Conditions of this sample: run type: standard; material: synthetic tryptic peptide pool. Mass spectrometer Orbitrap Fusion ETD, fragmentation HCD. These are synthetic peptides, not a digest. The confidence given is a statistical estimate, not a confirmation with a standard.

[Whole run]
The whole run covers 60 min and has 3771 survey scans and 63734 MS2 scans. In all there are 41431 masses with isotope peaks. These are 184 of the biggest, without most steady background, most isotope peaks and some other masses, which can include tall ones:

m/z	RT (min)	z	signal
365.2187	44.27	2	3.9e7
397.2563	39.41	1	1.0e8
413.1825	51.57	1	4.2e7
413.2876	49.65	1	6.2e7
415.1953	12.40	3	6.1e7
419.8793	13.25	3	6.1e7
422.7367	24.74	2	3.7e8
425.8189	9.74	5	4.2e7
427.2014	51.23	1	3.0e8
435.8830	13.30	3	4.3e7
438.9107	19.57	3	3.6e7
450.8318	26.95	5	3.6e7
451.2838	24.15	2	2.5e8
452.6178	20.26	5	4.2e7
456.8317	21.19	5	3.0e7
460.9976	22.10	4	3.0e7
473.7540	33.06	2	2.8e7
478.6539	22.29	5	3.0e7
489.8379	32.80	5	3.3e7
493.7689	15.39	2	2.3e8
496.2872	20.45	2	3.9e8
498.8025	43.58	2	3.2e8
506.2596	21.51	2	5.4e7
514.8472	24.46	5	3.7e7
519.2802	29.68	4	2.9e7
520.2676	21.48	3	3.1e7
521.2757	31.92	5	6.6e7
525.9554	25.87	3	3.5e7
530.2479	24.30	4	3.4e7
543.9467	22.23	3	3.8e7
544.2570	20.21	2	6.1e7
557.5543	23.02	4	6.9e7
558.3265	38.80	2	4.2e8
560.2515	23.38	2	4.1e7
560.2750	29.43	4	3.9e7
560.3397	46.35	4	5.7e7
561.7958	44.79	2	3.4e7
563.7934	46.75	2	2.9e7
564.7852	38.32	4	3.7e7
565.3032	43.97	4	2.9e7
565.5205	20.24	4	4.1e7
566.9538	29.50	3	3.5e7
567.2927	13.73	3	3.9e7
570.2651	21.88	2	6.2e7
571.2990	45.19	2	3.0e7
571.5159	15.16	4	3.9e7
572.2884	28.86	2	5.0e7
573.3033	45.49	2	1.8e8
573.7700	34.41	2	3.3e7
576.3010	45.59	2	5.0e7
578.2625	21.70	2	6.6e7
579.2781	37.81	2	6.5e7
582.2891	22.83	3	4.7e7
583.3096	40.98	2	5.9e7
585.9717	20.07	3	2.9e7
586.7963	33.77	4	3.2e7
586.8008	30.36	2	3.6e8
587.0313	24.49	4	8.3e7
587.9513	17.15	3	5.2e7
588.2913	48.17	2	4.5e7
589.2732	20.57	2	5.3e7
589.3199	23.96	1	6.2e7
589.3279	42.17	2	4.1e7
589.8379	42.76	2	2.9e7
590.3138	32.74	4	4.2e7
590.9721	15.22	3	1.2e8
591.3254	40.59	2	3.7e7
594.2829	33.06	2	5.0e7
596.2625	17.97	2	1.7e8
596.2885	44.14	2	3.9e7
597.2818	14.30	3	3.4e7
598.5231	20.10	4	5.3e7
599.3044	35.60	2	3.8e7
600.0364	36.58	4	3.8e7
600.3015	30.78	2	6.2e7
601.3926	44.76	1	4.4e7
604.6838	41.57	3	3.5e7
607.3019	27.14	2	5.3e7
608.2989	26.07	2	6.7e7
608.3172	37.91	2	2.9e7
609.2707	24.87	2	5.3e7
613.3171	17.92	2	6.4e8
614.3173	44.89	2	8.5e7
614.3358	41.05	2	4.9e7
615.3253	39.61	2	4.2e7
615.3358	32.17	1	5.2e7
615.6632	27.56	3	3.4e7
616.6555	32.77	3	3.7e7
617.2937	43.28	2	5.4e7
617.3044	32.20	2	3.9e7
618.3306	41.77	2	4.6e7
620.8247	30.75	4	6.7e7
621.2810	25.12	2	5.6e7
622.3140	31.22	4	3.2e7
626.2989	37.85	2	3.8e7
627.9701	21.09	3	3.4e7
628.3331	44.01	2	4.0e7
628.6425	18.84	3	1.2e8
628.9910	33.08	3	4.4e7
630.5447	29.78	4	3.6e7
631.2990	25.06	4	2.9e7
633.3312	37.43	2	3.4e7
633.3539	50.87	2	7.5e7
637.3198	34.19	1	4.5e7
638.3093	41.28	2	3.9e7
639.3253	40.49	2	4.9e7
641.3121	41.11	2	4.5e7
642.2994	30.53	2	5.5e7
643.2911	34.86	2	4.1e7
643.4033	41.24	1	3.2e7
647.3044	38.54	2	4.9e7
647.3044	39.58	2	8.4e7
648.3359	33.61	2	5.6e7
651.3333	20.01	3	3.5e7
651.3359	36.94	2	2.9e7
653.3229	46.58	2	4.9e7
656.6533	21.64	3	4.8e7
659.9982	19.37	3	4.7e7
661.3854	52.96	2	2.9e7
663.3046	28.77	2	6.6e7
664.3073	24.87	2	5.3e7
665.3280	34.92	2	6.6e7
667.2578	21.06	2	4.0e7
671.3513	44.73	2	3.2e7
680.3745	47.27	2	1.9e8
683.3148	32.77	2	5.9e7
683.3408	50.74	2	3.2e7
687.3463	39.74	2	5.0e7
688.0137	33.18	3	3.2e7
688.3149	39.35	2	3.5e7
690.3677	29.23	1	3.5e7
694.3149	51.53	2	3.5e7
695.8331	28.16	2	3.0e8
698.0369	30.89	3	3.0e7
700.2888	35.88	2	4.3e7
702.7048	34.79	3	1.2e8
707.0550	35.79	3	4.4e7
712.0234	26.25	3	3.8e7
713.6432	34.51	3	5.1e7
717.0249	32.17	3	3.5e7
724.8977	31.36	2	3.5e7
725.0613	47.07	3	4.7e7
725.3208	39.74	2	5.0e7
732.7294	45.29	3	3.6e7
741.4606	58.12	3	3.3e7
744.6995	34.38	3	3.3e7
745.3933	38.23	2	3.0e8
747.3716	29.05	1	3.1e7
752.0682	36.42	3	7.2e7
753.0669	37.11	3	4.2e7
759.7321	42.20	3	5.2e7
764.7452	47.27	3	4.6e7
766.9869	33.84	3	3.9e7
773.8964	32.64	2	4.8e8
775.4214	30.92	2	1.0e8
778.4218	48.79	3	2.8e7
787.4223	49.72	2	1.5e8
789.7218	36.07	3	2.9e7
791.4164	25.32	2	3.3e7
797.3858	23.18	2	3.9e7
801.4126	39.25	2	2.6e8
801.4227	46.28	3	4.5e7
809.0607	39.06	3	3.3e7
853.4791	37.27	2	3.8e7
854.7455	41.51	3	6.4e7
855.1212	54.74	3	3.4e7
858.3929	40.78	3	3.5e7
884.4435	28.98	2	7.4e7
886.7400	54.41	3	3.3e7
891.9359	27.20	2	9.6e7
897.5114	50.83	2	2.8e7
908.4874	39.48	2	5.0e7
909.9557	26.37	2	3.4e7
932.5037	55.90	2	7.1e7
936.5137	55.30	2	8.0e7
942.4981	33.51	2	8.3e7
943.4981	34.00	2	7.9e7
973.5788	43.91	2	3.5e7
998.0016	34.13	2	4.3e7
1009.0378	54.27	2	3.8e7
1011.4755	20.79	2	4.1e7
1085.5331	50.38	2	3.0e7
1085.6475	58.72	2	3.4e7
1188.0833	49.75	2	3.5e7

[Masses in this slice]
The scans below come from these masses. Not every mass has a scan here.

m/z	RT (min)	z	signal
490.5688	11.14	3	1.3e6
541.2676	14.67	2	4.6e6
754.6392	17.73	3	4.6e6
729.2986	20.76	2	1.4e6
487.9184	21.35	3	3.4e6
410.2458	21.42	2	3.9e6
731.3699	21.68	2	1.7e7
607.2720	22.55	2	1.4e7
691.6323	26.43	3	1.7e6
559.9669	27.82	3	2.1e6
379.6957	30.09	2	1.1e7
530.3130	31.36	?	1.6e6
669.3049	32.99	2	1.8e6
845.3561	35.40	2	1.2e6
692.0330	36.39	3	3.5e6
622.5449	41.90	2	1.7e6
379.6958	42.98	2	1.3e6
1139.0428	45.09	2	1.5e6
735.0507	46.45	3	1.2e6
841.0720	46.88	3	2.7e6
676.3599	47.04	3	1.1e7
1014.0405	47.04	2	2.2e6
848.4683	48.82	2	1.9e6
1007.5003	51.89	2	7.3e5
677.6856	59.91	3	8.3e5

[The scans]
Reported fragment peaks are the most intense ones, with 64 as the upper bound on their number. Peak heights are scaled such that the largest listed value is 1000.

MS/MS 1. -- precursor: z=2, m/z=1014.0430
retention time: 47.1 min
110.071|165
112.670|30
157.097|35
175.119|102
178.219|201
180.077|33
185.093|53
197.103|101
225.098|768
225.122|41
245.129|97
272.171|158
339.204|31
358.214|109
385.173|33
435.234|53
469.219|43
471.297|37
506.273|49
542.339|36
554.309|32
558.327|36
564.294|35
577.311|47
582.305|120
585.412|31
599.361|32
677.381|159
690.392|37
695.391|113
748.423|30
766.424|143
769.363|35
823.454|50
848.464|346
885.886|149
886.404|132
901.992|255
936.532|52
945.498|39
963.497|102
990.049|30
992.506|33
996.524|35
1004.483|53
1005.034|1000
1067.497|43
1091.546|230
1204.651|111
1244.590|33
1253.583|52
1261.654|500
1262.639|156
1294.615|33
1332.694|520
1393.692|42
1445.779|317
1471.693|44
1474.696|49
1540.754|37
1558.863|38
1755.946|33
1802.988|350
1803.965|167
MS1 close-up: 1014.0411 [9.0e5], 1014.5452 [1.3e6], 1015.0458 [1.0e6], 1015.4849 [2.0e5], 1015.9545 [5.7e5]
Fragment matches: {"175.119": "y1", "272.171": "y2", "435.234": "y3", "506.273": "y4", "577.311": "y5", "690.392": "y6", "848.464": "y8", "963.497": "y9", "1091.546": "y10", "1204.651": "y11", "1261.654": "y12", "1332.694": "y13", "1445.779": "y14", "1558.863": "y15", "185.093": "b2", "469.219": "b4", "582.305": "b5", "695.391": "b6", "766.424": "b7", "823.454": "b8", "936.532": "b9", "564.294": "b5-H2O", "677.381": "b6-H2O", "748.423": "b7-H2O", "157.097": "a2", "554.309": "a5", "1005.034": "precursor-H2O++", "245.129": "int PF", "110.071": "immonium H", "1262.639": "y12 M+1"}
Call: SPFHLLAGLQDGTLAAYPR
Confidence: confident

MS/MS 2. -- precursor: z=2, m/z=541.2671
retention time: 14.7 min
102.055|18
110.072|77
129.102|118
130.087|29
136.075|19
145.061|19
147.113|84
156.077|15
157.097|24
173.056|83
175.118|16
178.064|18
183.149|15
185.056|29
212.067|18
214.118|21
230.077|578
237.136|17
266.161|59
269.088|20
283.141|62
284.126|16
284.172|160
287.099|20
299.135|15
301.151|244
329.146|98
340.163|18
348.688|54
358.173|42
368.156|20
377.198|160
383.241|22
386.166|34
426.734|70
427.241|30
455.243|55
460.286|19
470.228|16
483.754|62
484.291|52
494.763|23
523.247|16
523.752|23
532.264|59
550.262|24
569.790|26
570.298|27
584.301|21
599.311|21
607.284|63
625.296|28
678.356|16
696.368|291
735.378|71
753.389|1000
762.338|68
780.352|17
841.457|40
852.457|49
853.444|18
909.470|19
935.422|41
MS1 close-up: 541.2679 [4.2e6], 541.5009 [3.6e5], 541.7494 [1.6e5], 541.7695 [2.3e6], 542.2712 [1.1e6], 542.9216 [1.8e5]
Fragment matches: {"147.113": "y1", "284.172": "y2", "383.241": "y3", "484.291": "y4", "599.311": "y5", "696.368": "y6", "348.688": "y6++", "753.389": "y7", "377.198": "y7++", "852.457": "y8", "426.734": "y8++", "455.243": "y9++", "483.754": "y10++", "173.056": "b2", "230.077": "b3", "329.146": "b4", "386.166": "b5", "935.422": "b10", "129.102": "y1-H2O", "130.087": "y1-NH3", "266.161": "y2-H2O", "678.356": "y6-H2O", "735.378": "y7-H2O", "212.067": "b3-H2O", "368.156": "b5-H2O", "780.352": "b9-H2O", "145.061": "a2", "301.151": "a4", "358.173": "a5", "532.264": "precursor-H2O++", "157.097": "int GV", "214.118": "int GGV", "237.136": "int VH", "550.262": "int PDTVH", "110.072": "immonium H", "427.241": "y8++ M+1"}
Call: DGGVGPDTVHK
Confidence: confident

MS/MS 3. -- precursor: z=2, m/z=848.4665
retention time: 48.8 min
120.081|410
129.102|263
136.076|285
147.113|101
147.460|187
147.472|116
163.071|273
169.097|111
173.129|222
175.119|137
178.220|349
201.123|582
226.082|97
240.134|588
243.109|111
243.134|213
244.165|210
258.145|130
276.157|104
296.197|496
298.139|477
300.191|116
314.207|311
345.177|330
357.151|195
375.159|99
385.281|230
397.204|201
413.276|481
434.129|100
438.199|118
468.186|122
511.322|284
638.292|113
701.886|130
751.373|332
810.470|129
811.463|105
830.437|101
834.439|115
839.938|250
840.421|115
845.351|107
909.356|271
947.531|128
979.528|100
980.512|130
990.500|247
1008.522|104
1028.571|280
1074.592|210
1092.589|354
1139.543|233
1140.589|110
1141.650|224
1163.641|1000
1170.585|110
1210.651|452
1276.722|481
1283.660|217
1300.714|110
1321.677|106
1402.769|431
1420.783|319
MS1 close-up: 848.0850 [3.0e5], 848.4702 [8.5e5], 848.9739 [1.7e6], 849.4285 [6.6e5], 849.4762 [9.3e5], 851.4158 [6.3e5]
Fragment matches: {"163.071": "y2", "276.157": "y3", "1170.585": "y13", "1283.660": "y14", "201.123": "b2", "314.207": "b3", "413.276": "b4", "979.528": "b10", "1092.589": "b11", "1163.641": "b12", "1276.722": "b13", "1420.783": "b15", "258.145": "y3-H2O", "345.177": "y4-H2O", "296.197": "b3-H2O", "1074.592": "b11-H2O", "1402.769": "b15-H2O", "701.886": "b15-H2O++", "173.129": "a2", "385.281": "a4", "300.191": "int SLV"}
Call: ISLVLGGDHSLAIGSISG
Confidence: confident

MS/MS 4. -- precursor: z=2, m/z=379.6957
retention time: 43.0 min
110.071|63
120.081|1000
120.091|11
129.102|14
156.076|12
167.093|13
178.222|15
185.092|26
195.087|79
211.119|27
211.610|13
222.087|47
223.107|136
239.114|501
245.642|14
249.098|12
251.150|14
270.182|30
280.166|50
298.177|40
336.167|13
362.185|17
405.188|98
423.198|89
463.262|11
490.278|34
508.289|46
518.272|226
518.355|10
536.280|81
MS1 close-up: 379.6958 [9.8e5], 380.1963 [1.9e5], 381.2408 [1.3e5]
Fragment matches: {"223.107": "y2", "239.114": "b2", "336.167": "b3", "423.198": "b4", "536.280": "b5", "405.188": "b4-H2O", "518.272": "b5-H2O", "211.119": "a2", "508.289": "a5", "185.092": "int PS", "280.166": "int PSI-H2O", "298.177": "int PSI", "110.071": "immonium H", "120.081": "immonium F"}
Call: THPSIFG
Confidence: confident

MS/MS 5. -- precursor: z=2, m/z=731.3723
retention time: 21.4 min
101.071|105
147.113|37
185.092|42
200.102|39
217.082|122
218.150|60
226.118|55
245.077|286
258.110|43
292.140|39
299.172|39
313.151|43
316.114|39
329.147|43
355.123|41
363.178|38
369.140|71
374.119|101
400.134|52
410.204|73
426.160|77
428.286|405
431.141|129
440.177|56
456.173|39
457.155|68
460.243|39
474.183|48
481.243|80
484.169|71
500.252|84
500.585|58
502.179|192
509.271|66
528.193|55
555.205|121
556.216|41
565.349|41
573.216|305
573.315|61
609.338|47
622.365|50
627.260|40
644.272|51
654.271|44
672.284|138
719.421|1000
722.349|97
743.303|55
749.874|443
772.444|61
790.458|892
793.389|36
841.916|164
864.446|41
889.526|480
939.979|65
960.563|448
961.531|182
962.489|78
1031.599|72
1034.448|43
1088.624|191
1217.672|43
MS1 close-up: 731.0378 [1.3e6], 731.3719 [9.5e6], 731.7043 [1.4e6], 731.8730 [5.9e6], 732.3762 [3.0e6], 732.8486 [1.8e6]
Fragment matches: {"147.113": "y1", "218.150": "y2", "428.286": "y4", "565.349": "y5", "622.365": "y6", "719.421": "y7", "790.458": "y8", "889.526": "y9", "960.563": "y10", "1031.599": "y11", "1088.624": "y12", "1217.672": "y13", "609.338": "y13++", "245.077": "b2", "374.119": "b3", "431.141": "b4", "502.179": "b5", "573.216": "b6", "672.284": "b7", "1034.448": "b11", "484.169": "b5-H2O", "555.205": "b6-H2O", "654.271": "b7-H2O", "217.082": "a2", "474.183": "a5", "200.102": "int GAA", "226.118": "int APG", "258.110": "int EGA", "292.140": "int PGH", "299.172": "int GAAV", "316.114": "int EEG", "329.147": "int EGAA", "363.178": "int APGH", "573.315": "int PGHPLA", "556.216": "b6-H2O M+1"}
Call: DEEGAAVAPGHPLAK
Confidence: confident

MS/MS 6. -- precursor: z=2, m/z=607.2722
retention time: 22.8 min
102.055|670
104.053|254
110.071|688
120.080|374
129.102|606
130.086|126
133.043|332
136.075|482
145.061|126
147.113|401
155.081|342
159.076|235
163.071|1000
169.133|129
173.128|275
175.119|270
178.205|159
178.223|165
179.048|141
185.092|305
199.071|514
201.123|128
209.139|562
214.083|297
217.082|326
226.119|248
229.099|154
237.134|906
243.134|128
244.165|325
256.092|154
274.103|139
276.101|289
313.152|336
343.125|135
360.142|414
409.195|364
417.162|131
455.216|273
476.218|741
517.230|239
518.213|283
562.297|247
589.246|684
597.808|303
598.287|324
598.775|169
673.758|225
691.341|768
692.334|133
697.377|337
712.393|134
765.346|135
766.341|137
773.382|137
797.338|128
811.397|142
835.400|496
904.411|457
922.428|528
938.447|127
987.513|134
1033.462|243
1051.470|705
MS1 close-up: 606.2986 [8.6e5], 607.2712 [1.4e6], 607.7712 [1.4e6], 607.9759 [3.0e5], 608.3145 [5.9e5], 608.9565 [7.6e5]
Fragment matches: {"163.071": "y2", "237.134": "b2", "562.297": "b5", "691.341": "b6", "835.400": "b8", "922.428": "b9", "1051.470": "b10", "145.061": "y2-H2O", "274.103": "y3-H2O", "409.195": "b8-H2O++", "904.411": "b9-H2O", "1033.462": "b10-H2O", "517.230": "b10-H2O++", "209.139": "a2", "455.216": "int PDLE", "102.055": "immonium E", "110.071": "immonium H", "692.334": "b6 M+1"}
Call: HVPDLESGSESG
Confidence: confident

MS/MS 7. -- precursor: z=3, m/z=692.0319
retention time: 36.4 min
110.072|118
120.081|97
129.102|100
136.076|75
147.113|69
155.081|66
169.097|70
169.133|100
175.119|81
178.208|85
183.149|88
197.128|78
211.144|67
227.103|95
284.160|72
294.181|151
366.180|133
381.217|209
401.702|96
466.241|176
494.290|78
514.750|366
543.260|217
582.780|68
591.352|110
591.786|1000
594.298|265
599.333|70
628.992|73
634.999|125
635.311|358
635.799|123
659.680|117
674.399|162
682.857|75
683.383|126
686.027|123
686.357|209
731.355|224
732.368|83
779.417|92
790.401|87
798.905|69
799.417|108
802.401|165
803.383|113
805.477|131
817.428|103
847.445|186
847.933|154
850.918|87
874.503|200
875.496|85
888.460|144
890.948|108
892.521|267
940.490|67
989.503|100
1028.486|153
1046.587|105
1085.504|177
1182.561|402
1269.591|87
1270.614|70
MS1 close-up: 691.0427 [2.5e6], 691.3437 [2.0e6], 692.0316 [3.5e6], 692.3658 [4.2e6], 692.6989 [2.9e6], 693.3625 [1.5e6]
Fragment matches: {"175.119": "y1", "466.241": "y4", "594.298": "y5", "731.355": "y6", "366.180": "y6++", "802.401": "y7", "401.702": "y7++", "1028.486": "y9", "514.750": "y9++", "1085.504": "y10", "543.260": "y10++", "1182.561": "y11", "591.786": "y11++", "1269.591": "y12", "635.311": "y12++", "798.905": "y15++", "847.445": "y16++", "890.948": "y17++", "940.490": "y18++", "659.680": "y19+++", "294.181": "b3", "381.217": "b4", "591.352": "b6", "805.477": "b8", "892.521": "b9", "1046.587": "b11", "582.780": "y11-H2O++", "682.857": "y13-H2O++", "790.401": "y15-NH3++", "674.399": "b7-H2O", "874.503": "b9-H2O", "686.027": "precursor-H2O+++", "686.357": "precursor-NH3+++", "155.081": "int PG", "169.133": "int PV-CO", "183.149": "int PL-CO", "197.128": "int PV", "211.144": "int PL", "227.103": "int PE", "284.160": "int PVS", "494.290": "int PVSPL", "110.072": "immonium H", "120.081": "immonium F", "732.368": "y6 M+1", "799.417": "y15++ M+1", "847.933": "y16++ M+1", "875.496": "b9-H2O M+1", "1270.614": "y12 M+1"}
Call: PPVSPLTLSPGPEAHQGFSR
Confidence: confident

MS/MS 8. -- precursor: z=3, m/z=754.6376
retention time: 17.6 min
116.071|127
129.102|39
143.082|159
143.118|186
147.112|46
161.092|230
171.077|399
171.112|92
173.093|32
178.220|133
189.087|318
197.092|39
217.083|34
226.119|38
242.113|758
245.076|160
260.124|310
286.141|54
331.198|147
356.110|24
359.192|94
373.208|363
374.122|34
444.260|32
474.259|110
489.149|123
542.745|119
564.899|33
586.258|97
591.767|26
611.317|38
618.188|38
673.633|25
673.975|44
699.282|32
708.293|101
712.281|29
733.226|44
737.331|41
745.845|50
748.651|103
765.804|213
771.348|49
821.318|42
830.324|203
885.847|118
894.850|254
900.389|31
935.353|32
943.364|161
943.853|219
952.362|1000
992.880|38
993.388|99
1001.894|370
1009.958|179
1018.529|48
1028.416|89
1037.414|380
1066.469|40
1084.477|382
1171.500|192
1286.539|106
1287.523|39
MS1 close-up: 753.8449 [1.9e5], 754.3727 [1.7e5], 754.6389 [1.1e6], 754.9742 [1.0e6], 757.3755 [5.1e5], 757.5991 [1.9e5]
Fragment matches: {"147.112": "y1", "373.208": "y3", "474.259": "y4", "611.317": "y5", "771.348": "y6", "900.389": "y7", "1084.477": "y9", "542.745": "y9++", "1171.500": "y10", "586.258": "y10++", "1286.539": "y11", "708.293": "y12++", "765.804": "y13++", "830.324": "y14++", "952.362": "y16++", "1001.894": "y17++", "1037.414": "y18++", "189.087": "b2", "260.124": "b3", "359.192": "b4", "129.102": "y1-H2O", "1066.469": "y9-H2O", "699.282": "y12-H2O++", "821.318": "y14-H2O++", "943.364": "y16-H2O++", "943.853": "y16-NH3++", "992.880": "y17-H2O++", "993.388": "y17-NH3++", "1028.416": "y18-H2O++", "171.077": "b2-H2O", "242.113": "b3-H2O", "161.092": "a2", "331.198": "a4", "143.118": "int AV-CO", "171.112": "int AV", "173.093": "int TA", "217.083": "int SE", "245.076": "int DE", "286.141": "int AVD", "356.110": "int DEE-H2O", "374.122": "int DEE", "489.149": "int DEED", "712.281": "int PSEC(cam)HT", "1287.523": "y11 M+1"}
Call: STAVDEEDEDSPSEC(cam)HTPEK
Confidence: confident

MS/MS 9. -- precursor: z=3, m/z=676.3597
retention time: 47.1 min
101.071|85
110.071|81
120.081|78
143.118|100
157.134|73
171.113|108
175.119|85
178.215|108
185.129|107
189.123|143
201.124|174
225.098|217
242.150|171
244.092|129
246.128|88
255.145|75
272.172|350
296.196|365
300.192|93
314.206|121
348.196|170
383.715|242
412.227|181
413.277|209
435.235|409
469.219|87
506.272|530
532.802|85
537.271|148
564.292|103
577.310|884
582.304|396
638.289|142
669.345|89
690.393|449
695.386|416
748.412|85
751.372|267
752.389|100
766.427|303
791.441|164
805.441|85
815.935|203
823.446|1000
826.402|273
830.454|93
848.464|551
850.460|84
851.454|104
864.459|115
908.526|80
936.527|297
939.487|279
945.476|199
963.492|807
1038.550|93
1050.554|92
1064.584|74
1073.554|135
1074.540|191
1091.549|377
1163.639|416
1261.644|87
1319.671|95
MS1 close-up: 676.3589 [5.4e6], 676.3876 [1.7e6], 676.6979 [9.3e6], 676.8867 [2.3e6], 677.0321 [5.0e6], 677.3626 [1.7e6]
The same neutral mass as scan 1, in a different charge state and at about the same time. Shared peaks include scan 1's y3, y4, y5, y6, y8, y9, y10 and y12.
Fragment matches: {"175.119": "y1", "272.172": "y2", "435.235": "y3", "506.272": "y4", "577.310": "y5", "690.393": "y6", "791.441": "y7", "848.464": "y8", "963.492": "y9", "1091.549": "y10", "1261.644": "y12", "469.219": "b4", "582.304": "b5", "695.386": "b6", "348.196": "b6++", "766.427": "b7", "383.715": "b7++", "823.446": "b8", "412.227": "b8++", "936.527": "b9", "1064.584": "b10", "532.802": "b10++", "669.345": "b13++", "255.145": "y2-NH3", "830.454": "y8-H2O", "945.476": "y9-H2O", "537.271": "y10-H2O++", "564.292": "b5-H2O", "748.412": "b7-H2O", "805.441": "b8-H2O", "1319.671": "b13-H2O", "908.526": "a9", "143.118": "int GL-CO", "157.134": "int LA-CO", "171.113": "int GL", "185.129": "int LA", "242.150": "int LQ", "244.092": "int QD", "101.071": "immonium Q", "110.071": "immonium H", "120.081": "immonium F"}
Call: SPFHLLAGLQDGTLAAYPR
Confidence: confident

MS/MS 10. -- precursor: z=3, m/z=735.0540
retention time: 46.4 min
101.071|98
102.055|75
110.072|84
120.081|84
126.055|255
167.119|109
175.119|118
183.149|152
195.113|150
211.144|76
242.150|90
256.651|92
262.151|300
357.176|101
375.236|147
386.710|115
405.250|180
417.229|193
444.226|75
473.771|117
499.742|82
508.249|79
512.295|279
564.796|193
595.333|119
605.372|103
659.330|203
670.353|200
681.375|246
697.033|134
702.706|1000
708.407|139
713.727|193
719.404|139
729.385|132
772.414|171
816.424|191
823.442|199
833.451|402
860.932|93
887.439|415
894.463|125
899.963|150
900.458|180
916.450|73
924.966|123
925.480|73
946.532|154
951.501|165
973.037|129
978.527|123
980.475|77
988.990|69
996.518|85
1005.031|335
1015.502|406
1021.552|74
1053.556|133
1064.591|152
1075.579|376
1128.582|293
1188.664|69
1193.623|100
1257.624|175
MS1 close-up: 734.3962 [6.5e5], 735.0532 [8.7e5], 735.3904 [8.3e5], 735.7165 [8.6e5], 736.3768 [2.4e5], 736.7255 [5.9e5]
Fragment matches: {"175.119": "y1", "262.151": "y2", "375.236": "y3", "512.295": "y4", "256.651": "y4++", "659.330": "y5", "772.414": "y6", "386.710": "y6++", "887.439": "y7", "444.226": "y7++", "1015.502": "y8", "508.249": "y8++", "1128.582": "y9", "564.796": "y9++", "1257.624": "y10", "899.963": "y15++", "1005.031": "y17++", "670.353": "y17+++", "1053.556": "y18++", "702.706": "y18+++", "195.113": "b2", "405.250": "b4", "605.372": "b6", "719.404": "b7", "833.451": "b8", "946.532": "b9", "1075.579": "b10", "1188.664": "b11", "595.333": "y5-CH4SO", "708.407": "y6-CH4SO", "823.442": "y7-CH4SO", "951.501": "y8-CH4SO", "499.742": "y8-NH3++", "1064.591": "y9-CH4SO", "1193.623": "y10-CH4SO", "973.037": "y17-CH4SO++", "996.518": "y17-NH3++", "1021.552": "y18-CH4SO++", "816.424": "b8-NH3", "167.119": "a2", "713.727": "precursor-CH4SO+++", "729.385": "precursor-NH3+++", "183.149": "int PI-CO", "211.144": "int PI", "242.150": "int LQ", "357.176": "int NLE", "101.071": "immonium Q", "102.055": "immonium E", "110.072": "immonium H", "900.458": "y15++ M+1"}
Call: PPPISLNNLELQDLM(ox)HISR
Confidence: confident

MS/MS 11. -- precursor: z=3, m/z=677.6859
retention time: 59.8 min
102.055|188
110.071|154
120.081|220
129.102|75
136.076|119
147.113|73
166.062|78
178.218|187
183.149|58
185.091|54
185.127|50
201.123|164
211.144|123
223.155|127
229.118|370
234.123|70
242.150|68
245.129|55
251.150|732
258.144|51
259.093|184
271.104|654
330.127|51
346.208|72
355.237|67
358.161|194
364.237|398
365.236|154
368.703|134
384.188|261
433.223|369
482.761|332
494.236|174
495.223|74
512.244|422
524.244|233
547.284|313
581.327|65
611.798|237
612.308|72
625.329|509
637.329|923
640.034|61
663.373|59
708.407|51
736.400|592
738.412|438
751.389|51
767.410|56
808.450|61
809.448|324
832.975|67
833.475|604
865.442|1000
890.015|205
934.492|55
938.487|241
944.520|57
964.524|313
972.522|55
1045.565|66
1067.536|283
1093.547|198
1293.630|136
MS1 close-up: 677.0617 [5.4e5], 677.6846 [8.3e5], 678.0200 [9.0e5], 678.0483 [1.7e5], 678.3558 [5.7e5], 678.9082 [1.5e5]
Fragment matches: {"271.104": "y2", "384.188": "y3", "512.244": "y4", "625.329": "y5", "738.412": "y6", "809.448": "y7", "938.487": "y8", "1067.536": "y9", "251.150": "b2", "524.244": "b5", "637.329": "b6", "736.400": "b7", "368.703": "b7++", "865.442": "b8", "433.223": "b8++", "482.761": "b9++", "1093.547": "b10", "547.284": "b10++", "611.798": "b11++", "1293.630": "b12", "494.236": "y4-H2O", "495.223": "y4-NH3", "751.389": "b14-H2O++", "223.155": "a2", "708.407": "a7", "185.127": "int AI", "201.123": "int LS", "229.118": "int VE", "242.150": "int IQ", "259.093": "int EE", "330.127": "int EEA", "355.237": "int LIQ", "358.161": "int EVE", "102.055": "immonium E", "110.071": "immonium H", "612.308": "b11++ M+1"}
Call: HLSDAIVEVEEALIQIHD
Confidence: confident

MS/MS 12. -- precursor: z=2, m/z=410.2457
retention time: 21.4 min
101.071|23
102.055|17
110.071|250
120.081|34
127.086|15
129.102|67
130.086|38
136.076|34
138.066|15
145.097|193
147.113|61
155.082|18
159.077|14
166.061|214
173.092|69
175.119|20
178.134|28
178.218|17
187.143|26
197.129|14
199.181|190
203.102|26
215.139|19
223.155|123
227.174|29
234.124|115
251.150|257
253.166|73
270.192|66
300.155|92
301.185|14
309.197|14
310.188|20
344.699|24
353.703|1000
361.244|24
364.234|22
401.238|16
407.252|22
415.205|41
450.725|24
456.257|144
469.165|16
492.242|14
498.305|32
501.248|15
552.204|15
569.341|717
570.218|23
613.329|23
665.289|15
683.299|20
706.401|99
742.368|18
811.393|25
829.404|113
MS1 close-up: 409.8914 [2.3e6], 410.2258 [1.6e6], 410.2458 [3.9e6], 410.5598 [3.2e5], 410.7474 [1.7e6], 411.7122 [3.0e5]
Fragment matches: {"203.102": "y2", "300.155": "y3", "456.257": "y4", "569.341": "y5", "706.401": "y6", "353.703": "y6++", "251.150": "b2", "364.234": "b3", "309.197": "b5++", "344.699": "y6-H2O++", "223.155": "a2", "401.238": "precursor-H2O++", "270.192": "int LR", "407.252": "int HLR", "110.071": "immonium H"}
Call: IHLRPPS
Confidence: confident

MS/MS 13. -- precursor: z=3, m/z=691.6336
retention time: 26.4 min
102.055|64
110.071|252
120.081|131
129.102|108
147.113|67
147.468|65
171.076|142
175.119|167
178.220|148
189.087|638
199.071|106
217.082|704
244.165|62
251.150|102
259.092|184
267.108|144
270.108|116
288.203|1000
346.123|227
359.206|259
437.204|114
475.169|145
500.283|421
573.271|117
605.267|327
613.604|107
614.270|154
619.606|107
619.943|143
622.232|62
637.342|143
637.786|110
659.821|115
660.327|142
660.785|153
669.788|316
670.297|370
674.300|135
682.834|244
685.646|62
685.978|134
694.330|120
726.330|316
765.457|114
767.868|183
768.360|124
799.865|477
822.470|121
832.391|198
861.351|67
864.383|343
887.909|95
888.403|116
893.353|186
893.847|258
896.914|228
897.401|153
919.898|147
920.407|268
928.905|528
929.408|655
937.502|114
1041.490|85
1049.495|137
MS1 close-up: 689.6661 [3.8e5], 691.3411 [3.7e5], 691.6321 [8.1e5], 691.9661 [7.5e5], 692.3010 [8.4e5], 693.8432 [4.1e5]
Fragment matches: {"175.119": "y1", "288.203": "y2", "500.283": "y4", "637.342": "y5", "605.267": "y9++", "669.788": "y10++", "726.330": "y11++", "799.865": "y12++", "928.905": "y14++", "619.606": "y14+++", "217.082": "b2", "346.123": "b3", "475.169": "b4", "622.232": "b5", "893.353": "b14++", "573.271": "y9-CH4SO++", "637.786": "y10-CH4SO++", "660.785": "y10-H2O++", "694.330": "y11-CH4SO++", "767.868": "y12-CH4SO++", "896.914": "y14-CH4SO++", "919.898": "y14-H2O++", "199.071": "b2-H2O", "189.087": "a2", "670.297": "precursor-CH4SO+++", "259.092": "int EE", "267.108": "int EH", "102.055": "immonium E", "110.071": "immonium H", "120.081": "immonium F", "619.943": "y14+++ M+1", "768.360": "y12-CH4SO++ M+1", "893.847": "b14++ M+1", "897.401": "y14-CH4SO++ M+1", "920.407": "y14-H2O++ M+1", "929.408": "y14++ M+1"}
Call: SEEEFIEHC(cam)QM(ox)HPDLR
Confidence: possible
Alternatives: SEEEFLEHC(cam)QM(ox)HPDLR (possible)
These differ only by I and L, which have the same mass.

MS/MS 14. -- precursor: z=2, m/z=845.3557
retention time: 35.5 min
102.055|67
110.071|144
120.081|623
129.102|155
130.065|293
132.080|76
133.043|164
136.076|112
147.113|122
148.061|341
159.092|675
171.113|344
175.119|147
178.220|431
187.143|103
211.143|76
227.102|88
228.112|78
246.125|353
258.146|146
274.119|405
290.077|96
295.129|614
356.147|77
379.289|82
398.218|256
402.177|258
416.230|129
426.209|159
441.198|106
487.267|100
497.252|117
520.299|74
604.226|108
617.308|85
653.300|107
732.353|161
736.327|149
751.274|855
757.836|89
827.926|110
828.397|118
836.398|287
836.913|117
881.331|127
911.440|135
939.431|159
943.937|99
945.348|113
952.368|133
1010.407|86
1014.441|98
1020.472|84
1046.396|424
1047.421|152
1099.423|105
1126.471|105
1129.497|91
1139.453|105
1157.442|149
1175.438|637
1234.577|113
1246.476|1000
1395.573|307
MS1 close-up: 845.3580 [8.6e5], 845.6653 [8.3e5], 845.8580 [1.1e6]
Fragment matches: {"148.061": "y1", "295.129": "y2", "751.274": "y6", "945.348": "y8", "1046.396": "y9", "1175.438": "y10", "1246.476": "y11", "171.113": "b2", "258.146": "b3", "939.431": "b9", "1395.573": "b13", "1157.442": "y10-H2O", "426.209": "b4-H2O", "497.252": "b5-H2O", "911.440": "a9", "246.125": "int SW-CO", "274.119": "int SW", "402.177": "int GSWA", "604.226": "int PDDEF", "102.055": "immonium E", "110.071": "immonium H", "120.081": "immonium F", "159.092": "immonium W"}
Call: LGSWAETGHPDDEFE
Confidence: confident

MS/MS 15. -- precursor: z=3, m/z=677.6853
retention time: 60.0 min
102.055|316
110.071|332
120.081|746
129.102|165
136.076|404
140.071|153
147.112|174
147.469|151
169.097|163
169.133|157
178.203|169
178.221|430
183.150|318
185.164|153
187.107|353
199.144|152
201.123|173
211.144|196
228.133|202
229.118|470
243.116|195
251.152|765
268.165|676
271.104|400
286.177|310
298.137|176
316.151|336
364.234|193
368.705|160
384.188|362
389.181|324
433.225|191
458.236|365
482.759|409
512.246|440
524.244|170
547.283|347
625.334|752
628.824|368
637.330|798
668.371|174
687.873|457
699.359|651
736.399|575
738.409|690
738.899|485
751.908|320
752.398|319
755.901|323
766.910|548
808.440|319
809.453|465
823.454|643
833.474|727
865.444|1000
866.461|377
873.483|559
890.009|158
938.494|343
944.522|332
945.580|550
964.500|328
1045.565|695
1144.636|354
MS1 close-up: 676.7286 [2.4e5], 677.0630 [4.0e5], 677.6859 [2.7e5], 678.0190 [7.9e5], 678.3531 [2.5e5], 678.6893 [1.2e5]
The same precursor as scan 11 and at about the same time. Recurring here: scan 11's b10++, y2, y3, y4, y5, y6, y7 and y8.
Fragment matches: {"271.104": "y2", "384.188": "y3", "512.246": "y4", "625.334": "y5", "738.409": "y6", "809.453": "y7", "938.494": "y8", "251.152": "b2", "524.244": "b5", "637.330": "b6", "736.399": "b7", "368.705": "b7++", "865.444": "b8", "433.225": "b8++", "964.500": "b9", "482.759": "b9++", "547.283": "b10++", "298.137": "int LSD-H2O", "316.151": "int LSD", "102.055": "immonium E", "110.071": "immonium H", "866.461": "b8 M+1"}
Call: HLSDAIVEVEEALIQIHD
Confidence: confident

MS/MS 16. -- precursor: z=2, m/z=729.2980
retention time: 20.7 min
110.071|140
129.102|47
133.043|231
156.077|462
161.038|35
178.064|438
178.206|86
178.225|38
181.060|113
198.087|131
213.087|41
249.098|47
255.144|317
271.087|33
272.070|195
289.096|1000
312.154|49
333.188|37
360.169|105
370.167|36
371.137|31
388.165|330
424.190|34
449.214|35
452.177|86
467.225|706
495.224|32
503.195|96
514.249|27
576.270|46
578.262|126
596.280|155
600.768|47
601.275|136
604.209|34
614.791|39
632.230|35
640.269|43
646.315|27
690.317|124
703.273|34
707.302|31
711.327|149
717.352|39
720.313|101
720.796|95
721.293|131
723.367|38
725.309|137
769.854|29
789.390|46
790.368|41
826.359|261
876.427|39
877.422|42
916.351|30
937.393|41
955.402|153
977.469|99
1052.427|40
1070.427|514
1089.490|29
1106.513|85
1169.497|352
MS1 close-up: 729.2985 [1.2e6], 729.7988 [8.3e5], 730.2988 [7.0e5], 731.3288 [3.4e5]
Fragment matches: {"156.077": "y1", "255.144": "y2", "370.167": "y3", "467.225": "y4", "725.309": "y6", "826.359": "y7", "955.402": "y8", "1070.427": "y9", "1169.497": "y10", "289.096": "b2", "388.165": "b3", "503.195": "b4", "632.230": "b5", "449.214": "y4-H2O", "578.262": "y5-H2O", "707.302": "y6-H2O", "937.393": "y8-H2O", "1052.427": "y9-H2O", "640.269": "y11-H2O++", "271.087": "b2-H2O", "272.070": "b2-NH3", "371.137": "b3-NH3", "133.043": "a1", "360.169": "a3", "213.087": "int PD", "312.154": "int PDV", "110.071": "immonium H"}
Call: C(cam)QVDETEEPDVH
Confidence: confident

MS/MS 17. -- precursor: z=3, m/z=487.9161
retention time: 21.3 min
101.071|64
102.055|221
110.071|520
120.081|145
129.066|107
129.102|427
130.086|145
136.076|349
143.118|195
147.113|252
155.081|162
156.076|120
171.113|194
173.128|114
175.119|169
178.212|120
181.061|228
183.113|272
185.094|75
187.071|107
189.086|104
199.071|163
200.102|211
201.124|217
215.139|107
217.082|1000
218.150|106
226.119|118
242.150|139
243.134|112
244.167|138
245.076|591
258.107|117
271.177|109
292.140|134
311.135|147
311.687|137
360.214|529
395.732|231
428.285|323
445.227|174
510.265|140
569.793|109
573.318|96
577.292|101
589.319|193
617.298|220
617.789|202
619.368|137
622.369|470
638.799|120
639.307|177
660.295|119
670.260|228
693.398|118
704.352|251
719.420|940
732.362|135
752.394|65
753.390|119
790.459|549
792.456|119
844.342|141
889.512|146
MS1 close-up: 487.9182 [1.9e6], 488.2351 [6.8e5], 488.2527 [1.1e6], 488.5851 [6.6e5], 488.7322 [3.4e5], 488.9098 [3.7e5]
Same neutral mass as scan 5, at another charge and at about the same time. The peaks in common include that scan's b2, y1, y2, y4, y6, y7 and y8.
Fragment matches: {"147.113": "y1", "218.150": "y2", "428.285": "y4", "622.369": "y6", "311.687": "y6++", "719.420": "y7", "360.214": "y7++", "790.459": "y8", "395.732": "y8++", "245.076": "b2", "129.102": "y1-H2O", "130.086": "y1-NH3", "201.124": "y2-NH3", "217.082": "a2", "101.071": "int GA-CO", "129.066": "int GA", "143.118": "int AV-CO", "155.081": "int PG", "171.113": "int AV", "187.071": "int EG", "200.102": "int GAA", "226.119": "int APG", "242.150": "int AAV", "258.107": "int EGA", "292.140": "int PGH", "573.318": "int PGHPLA", "102.055": "immonium E", "110.071": "immonium H"}
Call: DEEGAAVAPGHPLAK
Confidence: confident

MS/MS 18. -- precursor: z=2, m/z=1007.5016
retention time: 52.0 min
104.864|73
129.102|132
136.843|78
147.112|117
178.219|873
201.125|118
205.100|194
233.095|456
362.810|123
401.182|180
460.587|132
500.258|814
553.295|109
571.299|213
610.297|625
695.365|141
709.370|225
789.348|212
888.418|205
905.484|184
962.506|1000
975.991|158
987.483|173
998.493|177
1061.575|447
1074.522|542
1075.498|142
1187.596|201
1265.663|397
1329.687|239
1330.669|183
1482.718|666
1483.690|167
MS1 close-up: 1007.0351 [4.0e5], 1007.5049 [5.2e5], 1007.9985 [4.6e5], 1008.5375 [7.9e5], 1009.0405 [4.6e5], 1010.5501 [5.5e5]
Fragment matches: {"147.112": "y1", "610.297": "y5", "709.370": "y6", "905.484": "y8", "962.506": "y9", "1061.575": "y10", "1265.663": "y12", "1482.718": "y14", "233.095": "b2", "129.102": "y1-H2O", "401.182": "b4-H2O", "205.100": "a2", "998.493": "precursor-H2O++", "201.125": "int SL"}
Call: TMVSLGC(cam)GFVGPVVGGWYK
Confidence: confident

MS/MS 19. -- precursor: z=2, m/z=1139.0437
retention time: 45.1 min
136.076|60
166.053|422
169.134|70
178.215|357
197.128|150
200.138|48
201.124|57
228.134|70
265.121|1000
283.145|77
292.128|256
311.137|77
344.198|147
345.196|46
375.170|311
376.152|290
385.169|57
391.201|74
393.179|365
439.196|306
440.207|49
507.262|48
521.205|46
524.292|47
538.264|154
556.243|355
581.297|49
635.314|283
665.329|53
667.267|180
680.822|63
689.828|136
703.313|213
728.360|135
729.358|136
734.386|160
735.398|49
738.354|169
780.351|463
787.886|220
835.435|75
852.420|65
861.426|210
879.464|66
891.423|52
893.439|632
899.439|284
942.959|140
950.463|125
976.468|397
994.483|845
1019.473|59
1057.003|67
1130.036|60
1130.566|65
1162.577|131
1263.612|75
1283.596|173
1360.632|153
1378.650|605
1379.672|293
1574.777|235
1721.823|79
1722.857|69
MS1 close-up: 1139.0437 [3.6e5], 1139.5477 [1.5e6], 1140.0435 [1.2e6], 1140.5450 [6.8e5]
Fragment matches: {"166.053": "y1", "265.121": "y2", "393.179": "y3", "556.243": "y4", "703.313": "y5", "899.439": "y7", "1283.596": "y11", "667.267": "b6", "780.351": "b7", "893.439": "b8", "994.483": "b9", "1162.577": "b11", "1378.650": "b13", "689.828": "b13++", "738.354": "b14++", "1574.777": "b15", "787.886": "b15++", "1721.823": "b16", "861.426": "b16++", "942.959": "b17++", "201.124": "y2-CH4SO", "375.170": "y3-H2O", "376.152": "y3-NH3", "835.435": "y7-CH4SO", "976.468": "b9-H2O", "1360.632": "b13-H2O", "680.822": "b13-H2O++", "729.358": "b14-H2O++", "852.420": "b16-H2O++", "1130.036": "precursor-H2O++", "169.134": "int PV-CO", "197.128": "int PV", "200.138": "int QV-CO", "228.134": "int QV", "283.145": "int FY-CO", "292.128": "int YQ", "311.137": "int FY", "344.198": "int PVF", "385.169": "int PASE", "391.201": "int YQV", "439.196": "int FYQ", "507.262": "int PVFY", "538.264": "int VFYQ", "581.297": "int PASEPV", "635.314": "int PVFYQ", "665.329": "int PSETHI", "734.386": "int PVFYQV", "136.076": "immonium Y", "345.196": "int PVF M+1", "440.207": "int FYQ M+1", "735.398": "int PVFYQV M+1", "1379.672": "b13 M+1"}
Call: DPSETHILTPASEPVFYQVM(ox)
Confidence: confident

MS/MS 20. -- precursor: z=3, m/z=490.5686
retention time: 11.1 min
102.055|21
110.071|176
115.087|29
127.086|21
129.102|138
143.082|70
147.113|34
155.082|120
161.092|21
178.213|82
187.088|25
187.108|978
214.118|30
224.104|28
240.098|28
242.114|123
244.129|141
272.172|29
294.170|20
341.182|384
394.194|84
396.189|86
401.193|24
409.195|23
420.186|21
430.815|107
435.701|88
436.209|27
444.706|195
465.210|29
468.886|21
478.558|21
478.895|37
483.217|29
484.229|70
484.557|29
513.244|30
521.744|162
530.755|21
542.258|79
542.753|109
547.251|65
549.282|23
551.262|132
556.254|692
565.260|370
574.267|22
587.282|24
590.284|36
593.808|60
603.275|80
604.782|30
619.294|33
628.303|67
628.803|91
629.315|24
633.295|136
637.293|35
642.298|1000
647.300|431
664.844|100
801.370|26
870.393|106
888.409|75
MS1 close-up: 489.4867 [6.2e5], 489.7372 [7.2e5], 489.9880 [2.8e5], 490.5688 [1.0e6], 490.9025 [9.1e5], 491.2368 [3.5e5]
Fragment matches: {"187.108": "y2", "244.129": "y3", "341.182": "y4", "294.170": "b2", "409.195": "b3", "647.300": "b5", "801.370": "b7", "401.193": "b7++", "888.409": "b8", "444.706": "b8++", "521.744": "b10++", "565.260": "b11++", "642.298": "b13++", "870.393": "b8-H2O", "435.701": "b8-H2O++", "484.229": "b9-H2O++", "556.254": "b11-H2O++", "604.782": "b12-H2O++", "633.295": "b13-H2O++", "127.086": "int PG-CO", "155.082": "int PG", "224.104": "int PGS-H2O", "242.114": "int PGS", "396.189": "int PGSPG", "483.217": "int PGSPGS", "110.071": "immonium H", "436.209": "b8-H2O++ M+1"}
Call: HRDTHPGSPGSPGPA
Confidence: confident

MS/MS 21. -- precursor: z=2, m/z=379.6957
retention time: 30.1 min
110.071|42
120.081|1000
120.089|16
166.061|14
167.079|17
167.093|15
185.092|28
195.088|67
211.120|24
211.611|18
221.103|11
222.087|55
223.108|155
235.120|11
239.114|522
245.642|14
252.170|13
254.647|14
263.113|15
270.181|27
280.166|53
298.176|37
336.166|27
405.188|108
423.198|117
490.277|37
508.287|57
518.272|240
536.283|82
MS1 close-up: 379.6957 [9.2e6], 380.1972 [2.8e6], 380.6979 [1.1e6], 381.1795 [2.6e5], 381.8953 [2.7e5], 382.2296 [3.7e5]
The same precursor as scan 4, but 13 min earlier. Recurring here: scan 4's b2, b3, b4, b5 and y2.
Fragment matches: {"223.108": "y2", "239.114": "b2", "336.166": "b3", "423.198": "b4", "536.283": "b5", "221.103": "b2-H2O", "405.188": "b4-H2O", "518.272": "b5-H2O", "211.120": "a2", "508.287": "a5", "167.079": "int PS-H2O", "185.092": "int PS", "235.120": "int HP", "280.166": "int PSI-H2O", "298.176": "int PSI", "110.071": "immonium H", "120.081": "immonium F"}
Call: THPSIFG
Confidence: confident

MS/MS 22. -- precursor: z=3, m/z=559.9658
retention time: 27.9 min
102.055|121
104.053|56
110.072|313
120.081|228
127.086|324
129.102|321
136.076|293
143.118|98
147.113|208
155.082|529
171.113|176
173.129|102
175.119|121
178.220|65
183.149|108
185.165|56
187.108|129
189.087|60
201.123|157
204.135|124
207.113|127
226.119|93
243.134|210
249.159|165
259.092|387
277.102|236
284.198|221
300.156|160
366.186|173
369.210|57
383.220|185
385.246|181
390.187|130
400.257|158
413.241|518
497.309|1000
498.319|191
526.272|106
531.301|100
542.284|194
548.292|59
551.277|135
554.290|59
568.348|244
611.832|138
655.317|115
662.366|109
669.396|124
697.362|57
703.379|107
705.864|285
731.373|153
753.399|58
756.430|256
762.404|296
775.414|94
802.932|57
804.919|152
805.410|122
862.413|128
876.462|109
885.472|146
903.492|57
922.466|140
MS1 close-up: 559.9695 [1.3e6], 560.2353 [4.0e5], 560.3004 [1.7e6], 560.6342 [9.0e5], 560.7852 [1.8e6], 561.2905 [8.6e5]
Fragment matches: {"147.113": "y1", "204.135": "y2", "400.257": "y4", "497.309": "y5", "249.159": "y5++", "568.348": "y6", "669.396": "y7", "756.430": "y8", "885.472": "y9", "611.832": "y12++", "705.864": "y14++", "762.404": "y15++", "155.082": "b2", "922.466": "b9", "129.102": "y1-H2O", "187.108": "y2-NH3", "697.362": "y14-NH3++", "753.399": "y15-H2O++", "775.414": "b8-H2O", "127.086": "a2", "554.290": "precursor-NH3+++", "173.129": "int IS-CO", "189.087": "int ST", "201.123": "int IS", "243.134": "int LE", "102.055": "immonium E", "110.072": "immonium H", "498.319": "y5 M+1"}
Call: GPISTHSLESTAPPVGK
Confidence: confident

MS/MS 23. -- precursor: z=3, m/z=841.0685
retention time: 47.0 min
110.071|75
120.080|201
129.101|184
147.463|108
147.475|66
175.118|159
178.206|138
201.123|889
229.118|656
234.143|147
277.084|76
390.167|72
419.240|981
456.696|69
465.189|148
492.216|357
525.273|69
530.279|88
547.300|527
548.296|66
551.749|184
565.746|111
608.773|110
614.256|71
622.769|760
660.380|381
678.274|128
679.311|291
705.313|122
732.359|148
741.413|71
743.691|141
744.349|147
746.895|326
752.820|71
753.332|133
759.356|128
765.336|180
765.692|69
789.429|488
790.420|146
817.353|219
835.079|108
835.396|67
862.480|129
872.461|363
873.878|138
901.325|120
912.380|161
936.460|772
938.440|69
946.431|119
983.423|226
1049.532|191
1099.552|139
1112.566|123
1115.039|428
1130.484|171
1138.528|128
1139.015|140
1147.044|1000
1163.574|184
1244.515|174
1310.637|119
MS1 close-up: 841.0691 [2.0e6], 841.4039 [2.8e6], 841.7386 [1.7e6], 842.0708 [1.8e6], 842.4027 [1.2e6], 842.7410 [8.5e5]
Fragment matches: {"175.118": "y1", "419.240": "y3", "547.300": "y4", "660.380": "y5", "789.429": "y6", "936.460": "y7", "1049.532": "y8", "525.273": "y8++", "1163.574": "y9", "1310.637": "y10", "1147.044": "y19++", "229.118": "b2", "530.279": "y4-NH3", "872.461": "y7-CH4SO", "1115.039": "y19-CH4SO++", "1138.528": "y19-NH3++", "201.123": "a2", "835.079": "precursor-H2O+++", "835.396": "precursor-NH3+++", "277.084": "int M(ox)E", "390.167": "int IM(ox)E", "678.274": "int PGEQEH", "110.071": "immonium H", "120.080": "immonium F", "548.296": "y4 M+1", "790.420": "y6 M+1", "1139.015": "y19-NH3++ M+1"}
Call: VEPGEQEHSFAFNIM(ox)EIQPFR
Confidence: confident

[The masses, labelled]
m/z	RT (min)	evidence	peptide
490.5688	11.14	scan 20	HRDTHPGSPGSPGPA
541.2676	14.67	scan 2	DGGVGPDTVHK
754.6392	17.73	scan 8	STAVDEEDEDSPSEC(cam)HTPEK
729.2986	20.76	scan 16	C(cam)QVDETEEPDVH
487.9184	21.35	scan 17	DEEGAAVAPGHPLAK
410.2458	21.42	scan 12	IHLRPPS
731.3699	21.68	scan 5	DEEGAAVAPGHPLAK
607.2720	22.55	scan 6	HVPDLESGSESG
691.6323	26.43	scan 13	SEEEFIEHC(cam)QM(ox)HPDLR (I or L uncertain)
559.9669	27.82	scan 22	GPISTHSLESTAPPVGK
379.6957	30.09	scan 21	THPSIFG
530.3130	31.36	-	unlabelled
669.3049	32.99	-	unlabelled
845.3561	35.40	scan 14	LGSWAETGHPDDEFE
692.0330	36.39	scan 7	PPVSPLTLSPGPEAHQGFSR
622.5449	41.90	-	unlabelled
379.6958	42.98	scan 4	THPSIFG
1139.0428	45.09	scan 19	DPSETHILTPASEPVFYQVM(ox)
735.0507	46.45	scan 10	PPPISLNNLELQDLM(ox)HISR
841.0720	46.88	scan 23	VEPGEQEHSFAFNIM(ox)EIQPFR
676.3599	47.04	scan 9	SPFHLLAGLQDGTLAAYPR
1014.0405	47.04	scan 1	SPFHLLAGLQDGTLAAYPR
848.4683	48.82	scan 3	ISLVLGGDHSLAIGSISG
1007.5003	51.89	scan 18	TMVSLGC(cam)GFVGPVVGGWYK
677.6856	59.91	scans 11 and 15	HLSDAIVEVEEALIQIHD